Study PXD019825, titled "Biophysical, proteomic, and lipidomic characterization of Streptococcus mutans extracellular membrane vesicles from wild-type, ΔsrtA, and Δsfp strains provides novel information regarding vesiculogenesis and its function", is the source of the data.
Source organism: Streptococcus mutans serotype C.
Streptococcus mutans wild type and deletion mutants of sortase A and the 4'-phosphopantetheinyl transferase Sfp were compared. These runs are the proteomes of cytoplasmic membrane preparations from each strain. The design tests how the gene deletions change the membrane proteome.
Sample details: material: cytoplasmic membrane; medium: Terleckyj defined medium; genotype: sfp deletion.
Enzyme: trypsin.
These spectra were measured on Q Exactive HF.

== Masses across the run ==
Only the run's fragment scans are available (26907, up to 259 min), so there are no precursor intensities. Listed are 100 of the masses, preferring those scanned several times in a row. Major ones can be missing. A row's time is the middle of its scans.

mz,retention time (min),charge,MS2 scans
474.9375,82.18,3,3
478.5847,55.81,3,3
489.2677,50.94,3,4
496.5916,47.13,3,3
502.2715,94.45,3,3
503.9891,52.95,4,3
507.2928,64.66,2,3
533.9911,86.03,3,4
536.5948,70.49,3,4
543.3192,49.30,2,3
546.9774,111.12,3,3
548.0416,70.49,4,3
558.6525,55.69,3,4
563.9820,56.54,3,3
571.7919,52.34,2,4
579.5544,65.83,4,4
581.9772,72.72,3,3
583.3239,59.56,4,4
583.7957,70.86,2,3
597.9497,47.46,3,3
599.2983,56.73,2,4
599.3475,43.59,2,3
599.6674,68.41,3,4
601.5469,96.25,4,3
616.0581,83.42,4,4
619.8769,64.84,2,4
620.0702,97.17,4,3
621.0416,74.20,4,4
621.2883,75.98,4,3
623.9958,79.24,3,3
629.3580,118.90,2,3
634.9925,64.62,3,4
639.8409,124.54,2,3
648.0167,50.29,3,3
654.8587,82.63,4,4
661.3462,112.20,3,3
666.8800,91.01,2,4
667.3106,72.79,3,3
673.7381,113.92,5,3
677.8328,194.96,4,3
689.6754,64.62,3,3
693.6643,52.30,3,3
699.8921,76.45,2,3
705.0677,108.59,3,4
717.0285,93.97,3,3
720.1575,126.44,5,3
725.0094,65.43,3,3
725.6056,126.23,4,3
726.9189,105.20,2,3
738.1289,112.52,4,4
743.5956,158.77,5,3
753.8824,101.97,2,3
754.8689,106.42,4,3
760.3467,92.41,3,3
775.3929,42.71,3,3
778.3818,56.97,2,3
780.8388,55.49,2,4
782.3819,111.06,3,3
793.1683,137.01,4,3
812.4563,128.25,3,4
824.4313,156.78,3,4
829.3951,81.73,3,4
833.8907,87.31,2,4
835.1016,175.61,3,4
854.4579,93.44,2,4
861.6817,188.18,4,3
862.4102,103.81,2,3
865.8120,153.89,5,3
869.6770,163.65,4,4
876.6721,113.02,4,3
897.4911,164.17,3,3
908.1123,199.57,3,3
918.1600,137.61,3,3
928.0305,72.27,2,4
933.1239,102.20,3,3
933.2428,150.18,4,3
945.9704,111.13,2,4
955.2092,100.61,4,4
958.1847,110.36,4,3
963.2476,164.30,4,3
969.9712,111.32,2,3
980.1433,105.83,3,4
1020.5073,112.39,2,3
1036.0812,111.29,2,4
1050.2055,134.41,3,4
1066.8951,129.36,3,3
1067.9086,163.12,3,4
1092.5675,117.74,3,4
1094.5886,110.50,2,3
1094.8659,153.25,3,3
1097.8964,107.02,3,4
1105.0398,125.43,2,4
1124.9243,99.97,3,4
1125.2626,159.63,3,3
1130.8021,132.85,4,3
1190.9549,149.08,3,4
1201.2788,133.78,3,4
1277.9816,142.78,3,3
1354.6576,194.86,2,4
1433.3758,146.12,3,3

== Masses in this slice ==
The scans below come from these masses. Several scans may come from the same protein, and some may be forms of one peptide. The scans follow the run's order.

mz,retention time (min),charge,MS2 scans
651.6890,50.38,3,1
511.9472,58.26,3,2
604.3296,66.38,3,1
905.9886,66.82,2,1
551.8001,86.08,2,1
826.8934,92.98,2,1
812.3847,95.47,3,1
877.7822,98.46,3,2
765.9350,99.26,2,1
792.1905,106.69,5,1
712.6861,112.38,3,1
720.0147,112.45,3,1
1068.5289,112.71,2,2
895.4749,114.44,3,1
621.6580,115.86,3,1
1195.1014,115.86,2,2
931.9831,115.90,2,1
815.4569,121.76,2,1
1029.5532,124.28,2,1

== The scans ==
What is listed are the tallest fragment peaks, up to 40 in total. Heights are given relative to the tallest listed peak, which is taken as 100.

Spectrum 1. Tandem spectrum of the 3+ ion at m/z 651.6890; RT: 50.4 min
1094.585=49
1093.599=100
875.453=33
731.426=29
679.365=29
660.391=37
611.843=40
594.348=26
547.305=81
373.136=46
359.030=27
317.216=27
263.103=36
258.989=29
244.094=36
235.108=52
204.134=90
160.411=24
Best hit: FDQEVIKPQHAIETIGK
Confidence: 90%
Close rivals: none close
Protein: Acetolactate synthase (IGS65_006660, A0AAX1K113)
Peak identities:
- y2, 204.13
- a2, 235.11
- DQ internal, 244.09
- b2, 263.10
- y3, 317.22
- DQE internal, 373.14
- y5, 547.31
- y6, 660.39
- y7, 731.43
- b15++, 875.45
- y10, 1093.60

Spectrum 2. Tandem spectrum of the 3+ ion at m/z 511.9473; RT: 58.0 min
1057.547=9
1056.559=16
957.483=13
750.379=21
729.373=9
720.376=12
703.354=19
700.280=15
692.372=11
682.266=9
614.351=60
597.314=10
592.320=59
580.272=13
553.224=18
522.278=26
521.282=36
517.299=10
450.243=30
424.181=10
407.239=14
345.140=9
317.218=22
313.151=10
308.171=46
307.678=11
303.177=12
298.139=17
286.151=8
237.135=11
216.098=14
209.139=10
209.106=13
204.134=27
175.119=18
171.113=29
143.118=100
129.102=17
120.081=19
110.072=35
Best hit: AVVAHVDIDPAEIGK
Confidence: 99%
Close rivals: none close
Protein: Acetolactate synthase (IGS65_006660, A0AAX1K113)
Peak identities:
- immonium H, 110.07
- y1-H2O, 129.10
- a2, 143.12
- b2, 171.11
- y2, 204.13
- HV-CO internal, 209.14
- HV internal, 237.14
- PAE internal, 298.14
- y6++, 307.68
- VAH internal, 308.17
- y3, 317.22
- VVAH internal, 407.24
- y5, 517.30
- y11++, 597.31
- y6, 614.35
- b7, 692.37
- y7, 729.37
- y9, 957.48
- y10, 1056.56
Another precursor seems to contribute: EPSQEELQAAFQR (3+, m/z 511.58): y1 175.12, y2 303.18, y3 450.24, y4 521.28, y5 592.32, b6 700.28, y6 720.38

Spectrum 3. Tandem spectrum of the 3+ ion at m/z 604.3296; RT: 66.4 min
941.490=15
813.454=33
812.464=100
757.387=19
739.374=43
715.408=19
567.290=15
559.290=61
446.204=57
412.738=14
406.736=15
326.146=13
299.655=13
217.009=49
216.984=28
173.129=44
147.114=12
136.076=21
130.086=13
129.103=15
Best hit: IPGYQPTIEPNNLQVK
Confidence: 90%
Close rivals: none close
Protein: Acetolactate synthase (IGS65_006660, A0AAX1K113)
Peak identities:
- y1-H2O, 129.10
- y1-NH3, 130.09
- immonium Y, 136.08
- y1, 147.11
- PNN internal, 326.15
- y7++, 406.74
- PGYQ internal, 446.20
- b5, 559.29
- PNNLQ internal, 567.29
- y6, 715.41
- b7-H2O, 739.37
- b7, 757.39
- y7, 812.46
- y8, 941.49

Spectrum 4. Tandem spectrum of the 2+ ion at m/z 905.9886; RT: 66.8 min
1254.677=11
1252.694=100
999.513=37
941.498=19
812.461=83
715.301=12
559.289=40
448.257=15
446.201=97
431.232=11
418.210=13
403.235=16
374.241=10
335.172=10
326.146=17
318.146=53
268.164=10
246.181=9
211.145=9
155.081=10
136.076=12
The same neutral mass as scan 3, at another charge and at about the same time. The peaks in common include scan 3's b5, y7 and y8.
Best hit: IPGYQPTIEPNNLQVK
Confidence: 99%
Close rivals: none close
Protein: Acetolactate synthase (IGS65_006660, A0AAX1K113)
Peak identities:
- immonium Y, 136.08
- PG internal, 155.08
- b2, 211.15
- y2, 246.18
- b3, 268.16
- PGY internal, 318.15
- PNN internal, 326.15
- y3, 374.24
- a4, 403.24
- b4, 431.23
- PGYQ internal, 446.20
- b5, 559.29
- y7, 812.46
- y8, 941.50
- b9, 999.51
- y11, 1252.69

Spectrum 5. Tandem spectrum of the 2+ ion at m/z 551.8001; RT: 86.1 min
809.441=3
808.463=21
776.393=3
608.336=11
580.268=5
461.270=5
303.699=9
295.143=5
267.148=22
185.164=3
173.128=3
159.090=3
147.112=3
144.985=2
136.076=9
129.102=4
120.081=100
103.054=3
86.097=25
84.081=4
Best hit: FFSLFTNVK
Confidence: 99%
Close rivals: none close
Protein: ABC transporter permease (IGS65_005800, A0AAX1K089)
Peak identities:
- immonium K-NH3, 84.08
- immonium L/I, 86.10
- immonium F, 120.08
- y1-H2O, 129.10
- y1, 147.11
- a2, 267.15
- b2, 295.14
- y4, 461.27
- y5, 608.34

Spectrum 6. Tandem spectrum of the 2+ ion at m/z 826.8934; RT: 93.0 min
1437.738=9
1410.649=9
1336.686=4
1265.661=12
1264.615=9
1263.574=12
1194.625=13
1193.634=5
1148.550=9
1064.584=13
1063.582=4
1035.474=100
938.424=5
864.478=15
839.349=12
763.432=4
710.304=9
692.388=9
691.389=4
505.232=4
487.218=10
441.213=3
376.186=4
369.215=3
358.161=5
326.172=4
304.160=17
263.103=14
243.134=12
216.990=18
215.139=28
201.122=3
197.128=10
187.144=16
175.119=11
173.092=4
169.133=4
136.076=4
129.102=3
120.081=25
Best hit: ELFDLPVEYQDER
Confidence: 99%
Close rivals: none close
Protein: Putative pre-16S rRNA nuclease (SMU_2078c, Q8DRX8)
Peak identities:
- immonium F, 120.08
- immonium Y, 136.08
- PV-CO internal, 169.13
- y1, 175.12
- PV internal, 197.13
- a2, 215.14
- b2, 243.13
- FD internal, 263.10
- y2, 304.16
- DLP internal, 326.17
- LFD internal, 376.19
- b4-H2O, 487.22
- b4, 505.23
- y5, 710.30
- y6, 839.35
- y7, 938.42
- y8, 1035.47
- y9, 1148.55
- y10, 1263.57
- y11, 1410.65

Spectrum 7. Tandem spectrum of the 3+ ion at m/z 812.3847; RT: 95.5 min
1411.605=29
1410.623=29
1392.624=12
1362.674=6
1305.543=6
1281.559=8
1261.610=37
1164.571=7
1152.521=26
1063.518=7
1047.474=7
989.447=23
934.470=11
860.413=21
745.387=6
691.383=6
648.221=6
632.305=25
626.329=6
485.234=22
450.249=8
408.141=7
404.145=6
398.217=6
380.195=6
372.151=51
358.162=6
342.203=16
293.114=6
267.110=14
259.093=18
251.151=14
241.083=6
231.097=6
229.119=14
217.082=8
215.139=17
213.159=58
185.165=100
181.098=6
Best hit: ELATGFYYQTPTENEQLFGAR
Confidence: 90%
Close rivals: none close
Protein: Collagenase (Q6DUC7)
Peak identities:
- a2, 215.14
- y4, 450.25
- y6, 691.38
- y8, 934.47
- y9, 1063.52
- y10, 1164.57
- y11, 1261.61
- y12, 1362.67
Another precursor seems to contribute: IVEEYEDLFLHES (2+, m/z 811.88): b2 213.16, b3 342.20, y3 372.15, y4 485.23, y5 632.31, y6 745.39, y7 860.41, y9 1152.52, y10 1281.56

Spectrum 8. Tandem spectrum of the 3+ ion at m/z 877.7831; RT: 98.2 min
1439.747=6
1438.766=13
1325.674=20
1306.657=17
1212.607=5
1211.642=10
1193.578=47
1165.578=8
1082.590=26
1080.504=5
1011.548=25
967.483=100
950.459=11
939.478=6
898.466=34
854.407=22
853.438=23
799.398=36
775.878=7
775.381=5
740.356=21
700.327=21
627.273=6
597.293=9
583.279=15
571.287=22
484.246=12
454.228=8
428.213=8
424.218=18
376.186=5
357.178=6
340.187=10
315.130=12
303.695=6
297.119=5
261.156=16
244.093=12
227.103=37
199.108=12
Best hit: LPERDEINPEINEALVVEFYNK
Confidence: 99%
Close rivals: none close
Protein: Small ribosomal subunit protein uS4 (rpsD, P59133)
Peak identities:
- PE-CO internal, 199.11
- PE internal, 227.10
- NE internal, 244.09
- y2, 261.16
- NEA-H2O internal, 297.12
- NEA internal, 315.13
- b3, 340.19
- EIN internal, 357.18
- VEF internal, 376.19
- y3, 424.22
- INEA internal, 428.21
- EINP internal, 454.23
- b8++, 484.25
- y4, 571.29
- b10++, 597.29
- PERDE internal, 627.27
- y5, 700.33
- b6, 740.36
- b13++, 775.38
- b13++ isotope, 775.88
- y6, 799.40
- b7, 853.44
- y7, 898.47
- b8-NH3, 950.46
- b8, 967.48
- y8, 1011.55
- y9, 1082.59
- a10, 1165.58
- b10, 1193.58
- y10, 1211.64
- b11, 1306.66
- y11, 1325.67
- y12, 1438.77

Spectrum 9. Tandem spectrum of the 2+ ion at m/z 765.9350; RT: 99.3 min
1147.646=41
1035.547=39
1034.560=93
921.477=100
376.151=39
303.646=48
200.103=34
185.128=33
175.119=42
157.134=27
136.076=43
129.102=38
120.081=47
Best hit: LAAQLILQNYLDR
Confidence: 90%
Close rivals: none close
Protein: Putative pre-16S rRNA nuclease (SMU_2078c, Q8DRX8)
Peak identities:
- immonium Y, 136.08
- a2, 157.13
- y1, 175.12
- b2, 185.13
- AQ internal, 200.10
- y7, 921.48
- y8, 1034.56
- y9, 1147.65

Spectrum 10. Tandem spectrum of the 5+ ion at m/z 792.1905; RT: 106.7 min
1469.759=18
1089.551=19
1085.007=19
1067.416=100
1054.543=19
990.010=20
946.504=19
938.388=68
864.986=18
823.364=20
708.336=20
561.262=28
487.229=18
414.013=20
Best hit: RSESTFDDEPNFQLLAESYGISHYKLDNPLTLEK
Confidence: 60%
Close rivals: none close
Protein: Acetolactate synthase (IGS65_006660, A0AAX1K113), if the peptide is right
Peak identities:
- PNFQ internal, 487.23
- b5, 561.26
- b6, 708.34
- b7, 823.36
- b8, 938.39
- b9, 1067.42
- y19++, 1089.55

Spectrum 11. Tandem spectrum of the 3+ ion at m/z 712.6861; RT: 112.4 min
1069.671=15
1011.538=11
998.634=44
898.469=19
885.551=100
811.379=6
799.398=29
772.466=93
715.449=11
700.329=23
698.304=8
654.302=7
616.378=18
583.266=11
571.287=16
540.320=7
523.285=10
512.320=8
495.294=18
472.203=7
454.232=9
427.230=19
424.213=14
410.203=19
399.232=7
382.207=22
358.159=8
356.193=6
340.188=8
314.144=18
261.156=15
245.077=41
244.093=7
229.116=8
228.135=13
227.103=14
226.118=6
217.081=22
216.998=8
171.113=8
Compared with scan 8, this peptide measures about 495.29 Da lighter. Shared peaks include that scan's y2, y3, y4, y5, y6, y7 and y8. Shifted by that mass: scan 8's b8 to 472.20 (b4 here), b10 to 698.30 (b6 here), b11 to 811.38 (b7 here).
Best hit: DEINPEINEALVVEFYNK
Confidence: 99%
Close rivals: none close
Protein: Small ribosomal subunit protein uS4 (rpsD, P59133)
Peak identities:
- a2, 217.08
- b2, 245.08
- y2, 261.16
- PEI internal, 340.19
- b3, 358.16
- y3, 424.21
- EINP internal, 454.23
- b4, 472.20
- y4, 571.29
- b6, 698.30
- y5, 700.33
- y6, 799.40
- b7, 811.38
- y7, 898.47
- y8, 1011.54
Another precursor seems to contribute: LGANAILGVSIAVAR (2+, m/z 712.93): b2 171.11, b4 356.19, b5 427.23, y6 616.38, y7 715.45, y8 772.47, y9 885.55, y10 998.63, y11 1069.67

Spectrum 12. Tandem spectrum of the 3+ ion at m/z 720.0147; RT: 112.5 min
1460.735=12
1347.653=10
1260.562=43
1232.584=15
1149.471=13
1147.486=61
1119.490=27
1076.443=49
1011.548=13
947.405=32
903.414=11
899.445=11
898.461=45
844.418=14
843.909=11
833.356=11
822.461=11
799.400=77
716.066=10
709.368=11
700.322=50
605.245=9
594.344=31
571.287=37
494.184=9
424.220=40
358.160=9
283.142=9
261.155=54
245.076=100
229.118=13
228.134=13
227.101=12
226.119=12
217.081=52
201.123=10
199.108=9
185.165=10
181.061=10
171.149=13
Relative to scan 11, the neutral mass is about 21.99 Da heavier. Shared peaks include scan 11's b3, y2, y3, y4, y5, y6, y7 and y8.
Best hit: DEINPEINEALVVEFYNK plus a sodium ion in place of a proton (+21.982 Da), site not determined
Confidence: 90%
Close rivals: none close
Protein: Small ribosomal subunit protein uS4 (rpsD, P59133)
Peak identities:
- PE-CO internal, 199.11
- VE-CO internal, 201.12
- a2, 217.08
- PE internal, 227.10
- IN internal, 228.13
- VE internal, 229.12
- b2, 245.08
- y2, 261.16
- b3, 358.16
- y3, 424.22
- y4, 571.29
- y5, 700.32
- y6, 799.40
- y14++, 843.91
- y14++ isotope, 844.42
- y7, 898.46
- y8, 1011.55
- b9, 1076.44
- a10, 1119.49
- b10, 1147.49
- b11, 1260.56
- y11, 1347.65
- y12, 1460.74

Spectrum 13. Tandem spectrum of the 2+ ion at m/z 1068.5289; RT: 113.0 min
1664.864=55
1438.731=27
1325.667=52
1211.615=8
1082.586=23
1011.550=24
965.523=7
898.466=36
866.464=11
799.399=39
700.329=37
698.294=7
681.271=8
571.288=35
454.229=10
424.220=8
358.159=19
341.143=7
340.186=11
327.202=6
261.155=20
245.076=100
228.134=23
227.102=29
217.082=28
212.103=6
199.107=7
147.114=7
The same neutral mass as scan 11, at another charge. Shared peaks include that scan's b6, y2, y3, y4, y5, y6, y7 and y8.
Best hit: DEINPEINEALVVEFYNK
Confidence: 99%
Close rivals: none close
Protein: Small ribosomal subunit protein uS4 (rpsD, P59133)
Peak identities:
- y1, 147.11
- PE-CO internal, 199.11
- NP internal, 212.10
- a2, 217.08
- PE internal, 227.10
- IN internal, 228.13
- b2, 245.08
- y2, 261.16
- PEI internal, 340.19
- NPE internal, 341.14
- b3, 358.16
- y3, 424.22
- EINP internal, 454.23
- y4, 571.29
- b6-NH3, 681.27
- b6, 698.29
- y5, 700.33
- y6, 799.40
- y7, 898.47
- y8, 1011.55
- y9, 1082.59
- y10, 1211.62
- y11, 1325.67
- y12, 1438.73
- y14, 1664.86

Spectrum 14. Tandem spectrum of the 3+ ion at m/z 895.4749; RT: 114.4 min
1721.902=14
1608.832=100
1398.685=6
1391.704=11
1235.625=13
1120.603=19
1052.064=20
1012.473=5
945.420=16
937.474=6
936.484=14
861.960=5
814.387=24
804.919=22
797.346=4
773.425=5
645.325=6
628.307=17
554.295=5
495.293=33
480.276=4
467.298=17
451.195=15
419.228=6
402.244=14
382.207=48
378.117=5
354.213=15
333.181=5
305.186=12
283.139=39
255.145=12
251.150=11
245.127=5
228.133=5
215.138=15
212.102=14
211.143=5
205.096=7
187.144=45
Best hit: TIFGYPGGAVLPLYDAIYKQDNIR
Confidence: 99%
Close rivals: none close
Protein: Acetolactate synthase (IGS65_006660, A0AAX1K113)
Peak identities:
- a2, 187.14
- FG internal, 205.10
- LP internal, 211.14
- PGG internal, 212.10
- b2, 215.14
- NI internal, 228.13
- PGGA internal, 283.14
- PGGAV internal, 382.21
- y3, 402.24
- b4, 419.23
- PGGAVL internal, 495.29
- y5-NH3, 628.31
- y5, 645.33
- y6, 773.43
- y13++, 804.92
- y7, 936.48
- y19++, 1052.06
- y9, 1120.60
- y10, 1235.63
- y11, 1398.69
- y13, 1608.83
- y14, 1721.90

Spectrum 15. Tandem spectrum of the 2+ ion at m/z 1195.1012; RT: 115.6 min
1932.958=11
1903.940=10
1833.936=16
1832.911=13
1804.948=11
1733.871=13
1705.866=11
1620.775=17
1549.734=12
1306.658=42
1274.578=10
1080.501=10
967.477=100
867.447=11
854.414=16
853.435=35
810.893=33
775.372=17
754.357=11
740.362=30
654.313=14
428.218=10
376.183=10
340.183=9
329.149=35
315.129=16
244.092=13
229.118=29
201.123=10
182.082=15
Against scan 8, the neutral mass is about 242.14 Da lighter. Recurring here: scan 8's b3, b6, b7, b8, b11 and b13++. Shifted by that mass: scan 8's y3 to 182.08 (y1 here), y4 to 329.15 (y2 here).
Best hit: LPERDEINPEINEALVVEFY
Confidence: 99%
Close rivals: none close
Protein: Small ribosomal subunit protein uS4 (rpsD, P59133)
Peak identities:
- y1, 182.08
- VE-CO internal, 201.12
- VE internal, 229.12
- NE internal, 244.09
- NEA internal, 315.13
- y2, 329.15
- b3, 340.18
- VEF internal, 376.18
- b6, 740.36
- b13++, 775.37
- b14++, 810.89
- b7, 853.44
- b15++, 867.45
- b8, 967.48
- b11, 1306.66
- b13, 1549.73
- b14, 1620.78
- a15, 1705.87
- b15, 1733.87
- b16, 1832.91

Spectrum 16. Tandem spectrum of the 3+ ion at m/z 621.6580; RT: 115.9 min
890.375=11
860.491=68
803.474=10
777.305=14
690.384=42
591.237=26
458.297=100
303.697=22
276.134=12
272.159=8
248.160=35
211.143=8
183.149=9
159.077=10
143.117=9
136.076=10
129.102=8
Best hit: DAFQEADIIGITMPITK
Confidence: 99%
Close rivals: none close
Protein: Acetolactate synthase (IGS65_006660, A0AAX1K113)
Peak identities:
- y1-H2O, 129.10
- a2, 159.08
- PI-CO internal, 183.15
- PI internal, 211.14
- y2, 248.16
- GIT internal, 272.16
- FQ internal, 276.13
- y4, 458.30
- b5, 591.24
- y6, 690.38
- b7, 777.31
- y7, 803.47
- y8, 860.49

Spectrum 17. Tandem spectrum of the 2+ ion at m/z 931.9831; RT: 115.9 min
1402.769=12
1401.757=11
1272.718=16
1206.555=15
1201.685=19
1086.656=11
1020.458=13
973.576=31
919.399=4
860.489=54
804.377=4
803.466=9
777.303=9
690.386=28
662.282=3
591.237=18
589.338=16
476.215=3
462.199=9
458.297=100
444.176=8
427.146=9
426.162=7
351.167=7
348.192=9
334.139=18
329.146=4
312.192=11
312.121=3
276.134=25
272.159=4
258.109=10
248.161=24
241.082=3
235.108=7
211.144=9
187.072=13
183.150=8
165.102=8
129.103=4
Same neutral mass as scan 16, in a different charge state and at about the same time. The peaks in common include that scan's b5, b7, y2, y4, y6, y7 and y8.
Best hit: DAFQEADIIGITMPITK
Confidence: 99%
Close rivals: none close
Protein: Acetolactate synthase (IGS65_006660, A0AAX1K113)
Peak identities:
- y1-H2O, 129.10
- PI-CO internal, 183.15
- b2, 187.07
- PI internal, 211.14
- y2, 248.16
- QE internal, 258.11
- GIT internal, 272.16
- FQ internal, 276.13
- PIT internal, 312.19
- QEA internal, 329.15
- b3, 334.14
- QEAD internal, 444.18
- y4, 458.30
- b4, 462.20
- AFQE internal, 476.22
- y5, 589.34
- b5, 591.24
- b6, 662.28
- y6, 690.39
- b7, 777.30
- y7, 803.47
- y8, 860.49
- y9, 973.58
- y10, 1086.66
- y11, 1201.69
- y12, 1272.72
- y13, 1401.76
- y13 isotope, 1402.77

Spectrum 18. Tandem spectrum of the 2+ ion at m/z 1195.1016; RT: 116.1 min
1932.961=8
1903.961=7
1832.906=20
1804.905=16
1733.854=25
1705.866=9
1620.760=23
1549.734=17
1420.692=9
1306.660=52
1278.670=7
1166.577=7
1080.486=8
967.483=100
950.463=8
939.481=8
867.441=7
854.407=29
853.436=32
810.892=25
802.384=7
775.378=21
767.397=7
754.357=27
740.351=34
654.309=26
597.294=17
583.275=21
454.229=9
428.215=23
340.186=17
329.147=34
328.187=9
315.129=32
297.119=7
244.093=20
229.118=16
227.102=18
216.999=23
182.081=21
Same precursor as scan 15. Shared peaks include scan 15's b13++, b14, b14++, b15, b15++, b16, y1 and y2.
Best hit: LPERDEINPEINEALVVEFY
Confidence: 99%
Close rivals: none close
Protein: Small ribosomal subunit protein uS4 (rpsD, P59133)
Peak identities:
- y1, 182.08
- PE internal, 227.10
- VE internal, 229.12
- NE internal, 244.09
- NEA-H2O internal, 297.12
- NEA internal, 315.13
- VVE internal, 328.19
- y2, 329.15
- b3, 340.19
- INEA internal, 428.22
- EINP internal, 454.23
- b10++, 597.29
- PEINEA internal, 654.31
- b6, 740.35
- b13++, 775.38
- b14-NH3++, 802.38
- b14++, 810.89
- b7, 853.44
- b15++, 867.44
- a8, 939.48
- b8-NH3, 950.46
- b8, 967.48
- b11, 1306.66
- b12, 1420.69
- b13, 1549.73
- b14, 1620.76
- a15, 1705.87
- b15, 1733.85
- b16, 1832.91

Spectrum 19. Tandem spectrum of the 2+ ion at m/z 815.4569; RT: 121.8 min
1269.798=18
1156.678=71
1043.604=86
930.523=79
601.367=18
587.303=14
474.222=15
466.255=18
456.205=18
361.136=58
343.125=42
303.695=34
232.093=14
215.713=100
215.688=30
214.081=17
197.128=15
Best hit: SGSEILLDTLANLGVK
Confidence: 90%
Close rivals: none close
Protein: Acetolactate synthase (IGS65_006660, A0AAX1K113)
Peak identities:
- b3-H2O, 214.08
- b3, 232.09
- b4-H2O, 343.13
- b4, 361.14
- b5-H2O, 456.21
- b5, 474.22
- b6, 587.30
- y6, 601.37
- y9, 930.52
- y10, 1043.60
- y11, 1156.68
- y12, 1269.80

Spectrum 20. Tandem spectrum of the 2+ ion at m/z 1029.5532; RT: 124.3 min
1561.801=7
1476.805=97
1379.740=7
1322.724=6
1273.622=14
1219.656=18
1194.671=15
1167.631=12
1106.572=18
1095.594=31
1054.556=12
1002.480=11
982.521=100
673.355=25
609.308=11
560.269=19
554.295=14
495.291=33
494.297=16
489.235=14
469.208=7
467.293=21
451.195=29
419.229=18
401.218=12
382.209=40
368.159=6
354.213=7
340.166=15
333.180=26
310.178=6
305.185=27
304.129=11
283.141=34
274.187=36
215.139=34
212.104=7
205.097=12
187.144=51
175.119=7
Compared with scan 14, this peptide measures about 626.31 Da lighter. The peaks in common include that scan's b2 and b4. Shifted by that mass: scan 14's y7 to 310.18 (y2 here), y9 to 494.30 (y4 here), y13 to 982.52 (y8 here), y14 to 1095.59 (y9 here).
Best hit: TIFGYPGGAVLPLYDAIYK
Confidence: 99%
Close rivals: none close
Protein: Acetolactate synthase (IGS65_006660, A0AAX1K113)
Peak identities:
- a2, 187.14
- FG internal, 205.10
- PGG internal, 212.10
- b2, 215.14
- PGGA internal, 283.14
- y2, 310.18
- FGY internal, 368.16
- PGGAV internal, 382.21
- b4-H2O, 401.22
- b4, 419.23
- PLYD internal, 489.24
- y4, 494.30
- PGGAVL internal, 495.29
- PLYDA internal, 560.27
- PLYDAI internal, 673.36
- y8, 982.52
- y9, 1095.59
- y10, 1194.67
- y12, 1322.72
- y13, 1379.74
- y14, 1476.81

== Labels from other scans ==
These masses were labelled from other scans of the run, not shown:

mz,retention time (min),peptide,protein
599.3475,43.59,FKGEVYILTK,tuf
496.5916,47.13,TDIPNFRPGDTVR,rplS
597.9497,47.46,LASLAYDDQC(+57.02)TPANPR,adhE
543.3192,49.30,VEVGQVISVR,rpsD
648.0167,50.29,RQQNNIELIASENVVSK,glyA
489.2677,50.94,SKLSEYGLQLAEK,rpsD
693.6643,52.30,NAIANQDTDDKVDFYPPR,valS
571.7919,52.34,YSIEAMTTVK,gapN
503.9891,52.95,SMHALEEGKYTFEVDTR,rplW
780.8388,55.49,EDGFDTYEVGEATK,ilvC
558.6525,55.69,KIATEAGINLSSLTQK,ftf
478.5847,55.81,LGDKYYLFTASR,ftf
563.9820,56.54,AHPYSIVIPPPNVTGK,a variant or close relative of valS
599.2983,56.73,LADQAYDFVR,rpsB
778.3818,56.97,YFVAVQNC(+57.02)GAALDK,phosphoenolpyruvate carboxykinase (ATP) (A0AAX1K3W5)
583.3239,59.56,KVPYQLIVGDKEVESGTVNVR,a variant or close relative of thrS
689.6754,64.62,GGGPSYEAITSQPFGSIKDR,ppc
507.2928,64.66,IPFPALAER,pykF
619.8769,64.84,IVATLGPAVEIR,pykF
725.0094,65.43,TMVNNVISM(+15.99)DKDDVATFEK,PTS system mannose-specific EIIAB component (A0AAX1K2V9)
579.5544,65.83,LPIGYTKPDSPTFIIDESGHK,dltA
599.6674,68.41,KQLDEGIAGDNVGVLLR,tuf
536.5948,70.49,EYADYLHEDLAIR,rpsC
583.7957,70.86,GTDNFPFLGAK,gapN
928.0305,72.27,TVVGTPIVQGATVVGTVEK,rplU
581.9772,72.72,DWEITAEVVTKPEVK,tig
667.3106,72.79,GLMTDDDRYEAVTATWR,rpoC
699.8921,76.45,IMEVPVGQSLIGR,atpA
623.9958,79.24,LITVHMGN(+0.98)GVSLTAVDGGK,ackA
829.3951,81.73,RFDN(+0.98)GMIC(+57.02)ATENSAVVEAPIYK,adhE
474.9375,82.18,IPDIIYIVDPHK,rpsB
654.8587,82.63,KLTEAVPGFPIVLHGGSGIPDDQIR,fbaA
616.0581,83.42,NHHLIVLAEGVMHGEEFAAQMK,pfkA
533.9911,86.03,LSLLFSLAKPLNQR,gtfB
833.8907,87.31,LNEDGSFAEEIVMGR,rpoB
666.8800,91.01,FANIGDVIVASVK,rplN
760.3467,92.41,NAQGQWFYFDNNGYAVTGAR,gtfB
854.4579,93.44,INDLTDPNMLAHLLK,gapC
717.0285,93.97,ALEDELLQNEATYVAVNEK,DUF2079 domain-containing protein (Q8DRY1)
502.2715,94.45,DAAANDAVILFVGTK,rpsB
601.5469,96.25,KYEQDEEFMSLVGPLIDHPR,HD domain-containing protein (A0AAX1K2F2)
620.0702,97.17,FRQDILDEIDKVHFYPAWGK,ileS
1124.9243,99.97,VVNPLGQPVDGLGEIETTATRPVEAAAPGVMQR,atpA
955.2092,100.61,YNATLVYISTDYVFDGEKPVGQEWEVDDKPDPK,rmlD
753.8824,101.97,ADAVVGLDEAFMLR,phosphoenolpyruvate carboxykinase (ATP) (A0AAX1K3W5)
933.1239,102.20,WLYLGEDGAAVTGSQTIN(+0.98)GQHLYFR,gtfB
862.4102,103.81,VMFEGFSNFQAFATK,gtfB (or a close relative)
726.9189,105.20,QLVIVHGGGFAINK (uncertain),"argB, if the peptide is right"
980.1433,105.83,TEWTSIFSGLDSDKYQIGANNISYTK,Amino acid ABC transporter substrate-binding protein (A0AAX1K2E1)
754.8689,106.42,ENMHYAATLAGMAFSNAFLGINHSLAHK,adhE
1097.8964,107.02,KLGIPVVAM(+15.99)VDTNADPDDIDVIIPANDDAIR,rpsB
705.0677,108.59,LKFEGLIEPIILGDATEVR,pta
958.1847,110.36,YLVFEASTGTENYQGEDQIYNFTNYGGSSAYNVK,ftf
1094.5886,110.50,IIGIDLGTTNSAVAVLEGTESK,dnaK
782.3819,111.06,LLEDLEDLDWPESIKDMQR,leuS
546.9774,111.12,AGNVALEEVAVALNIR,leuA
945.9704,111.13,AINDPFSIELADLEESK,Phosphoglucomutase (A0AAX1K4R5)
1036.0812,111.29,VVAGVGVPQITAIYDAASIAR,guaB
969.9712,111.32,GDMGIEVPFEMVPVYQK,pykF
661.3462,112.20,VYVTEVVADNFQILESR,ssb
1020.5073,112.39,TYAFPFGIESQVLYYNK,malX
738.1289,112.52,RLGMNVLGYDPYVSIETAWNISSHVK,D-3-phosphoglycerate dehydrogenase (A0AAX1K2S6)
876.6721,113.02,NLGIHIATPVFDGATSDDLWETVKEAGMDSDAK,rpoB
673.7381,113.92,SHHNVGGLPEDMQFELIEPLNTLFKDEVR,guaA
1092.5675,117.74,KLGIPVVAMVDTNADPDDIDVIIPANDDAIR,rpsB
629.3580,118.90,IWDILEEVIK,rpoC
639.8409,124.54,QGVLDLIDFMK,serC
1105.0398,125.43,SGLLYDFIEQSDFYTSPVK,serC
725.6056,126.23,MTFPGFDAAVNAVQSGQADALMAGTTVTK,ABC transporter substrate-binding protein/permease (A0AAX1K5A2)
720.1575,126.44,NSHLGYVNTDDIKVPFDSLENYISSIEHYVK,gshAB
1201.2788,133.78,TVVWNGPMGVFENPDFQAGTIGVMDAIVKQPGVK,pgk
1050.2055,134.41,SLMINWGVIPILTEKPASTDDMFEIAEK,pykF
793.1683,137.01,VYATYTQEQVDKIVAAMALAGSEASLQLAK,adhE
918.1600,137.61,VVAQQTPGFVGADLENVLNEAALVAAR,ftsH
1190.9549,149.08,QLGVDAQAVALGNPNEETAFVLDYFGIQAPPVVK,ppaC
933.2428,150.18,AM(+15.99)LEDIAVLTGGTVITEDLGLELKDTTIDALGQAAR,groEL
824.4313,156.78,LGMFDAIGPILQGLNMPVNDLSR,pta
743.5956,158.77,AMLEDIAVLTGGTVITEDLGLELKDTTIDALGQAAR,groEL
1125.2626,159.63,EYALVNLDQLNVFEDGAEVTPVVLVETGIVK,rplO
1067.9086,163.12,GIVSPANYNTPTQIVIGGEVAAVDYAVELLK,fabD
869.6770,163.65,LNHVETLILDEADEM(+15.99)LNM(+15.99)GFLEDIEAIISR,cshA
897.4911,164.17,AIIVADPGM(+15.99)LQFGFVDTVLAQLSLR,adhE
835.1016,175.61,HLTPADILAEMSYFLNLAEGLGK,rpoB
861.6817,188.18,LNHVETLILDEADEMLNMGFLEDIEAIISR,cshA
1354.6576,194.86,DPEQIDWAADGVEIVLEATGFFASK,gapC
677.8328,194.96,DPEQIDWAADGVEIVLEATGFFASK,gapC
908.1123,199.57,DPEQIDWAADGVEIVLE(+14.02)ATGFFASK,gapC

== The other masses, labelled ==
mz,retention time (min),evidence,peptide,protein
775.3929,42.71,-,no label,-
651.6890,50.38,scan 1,FDQEVIKPQHAIETIGK,Acetolactate synthase (A0AAX1K113)
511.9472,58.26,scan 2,AVVAHVDIDPAEIGK,Acetolactate synthase (A0AAX1K113)
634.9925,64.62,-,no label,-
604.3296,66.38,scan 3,IPGYQPTIEPNNLQVK,Acetolactate synthase (A0AAX1K113)
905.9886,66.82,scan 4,IPGYQPTIEPNNLQVK,Acetolactate synthase (A0AAX1K113)
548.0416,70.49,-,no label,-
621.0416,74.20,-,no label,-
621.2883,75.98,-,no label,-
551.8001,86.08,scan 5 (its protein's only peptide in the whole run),FFSLFTNVK,ABC transporter permease (A0AAX1K089) (rests on one peptide)
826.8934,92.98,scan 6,ELFDLPVEYQDER,SMU_2078c
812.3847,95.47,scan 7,ELATGFYYQTPTENEQLFGAR,Collagenase (Q6DUC7)
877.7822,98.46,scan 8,LPERDEINPEINEALVVEFYNK,rpsD
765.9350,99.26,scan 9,LAAQLILQNYLDR,SMU_2078c
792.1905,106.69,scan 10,RSESTFDDEPNFQLLAESYGISHYKLDNPLTLEK (uncertain),"Acetolactate synthase (A0AAX1K113), if the peptide is right"
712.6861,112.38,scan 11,DEINPEINEALVVEFYNK,rpsD
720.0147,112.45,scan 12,DEINPEINEALVVEFYNK with a sodium ion in place of a proton (+21.982 Da); the site is not settled,rpsD
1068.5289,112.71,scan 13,DEINPEINEALVVEFYNK,rpsD
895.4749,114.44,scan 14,TIFGYPGGAVLPLYDAIYKQDNIR,Acetolactate synthase (A0AAX1K113)
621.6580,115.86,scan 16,DAFQEADIIGITMPITK,Acetolactate synthase (A0AAX1K113)
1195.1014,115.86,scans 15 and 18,LPERDEINPEINEALVVEFY,rpsD
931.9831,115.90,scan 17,DAFQEADIIGITMPITK,Acetolactate synthase (A0AAX1K113)
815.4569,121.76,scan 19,SGSEILLDTLANLGVK,Acetolactate synthase (A0AAX1K113)
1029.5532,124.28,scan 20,TIFGYPGGAVLPLYDAIYK,Acetolactate synthase (A0AAX1K113)
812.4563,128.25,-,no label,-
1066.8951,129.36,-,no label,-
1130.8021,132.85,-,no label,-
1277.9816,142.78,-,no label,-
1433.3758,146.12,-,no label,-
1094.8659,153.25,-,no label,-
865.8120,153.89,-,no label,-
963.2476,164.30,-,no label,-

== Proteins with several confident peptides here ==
- Scans 1, 2, 3, 4, 14, 16, 17, 19 and 20: 7 peptides of Acetolactate synthase (IGS65_006660, A0AAX1K113). These scans cover residues 11-50, 117-133, 186-201, 302-316 and 365-381 of its 567 residues. Scan 10 may belong here too.
- Scans 6 and 9: 2 peptides of Putative pre-16S rRNA nuclease (SMU_2078c, Q8DRX8). These scans cover residues 85-97 and 125-137 of its 139 residues.
- Scans 8, 11, 12, 13, 15 and 18: 3 peptides of Small ribosomal subunit protein uS4 (rpsD, P59133). These scans cover residues 180-201 of its 203 residues.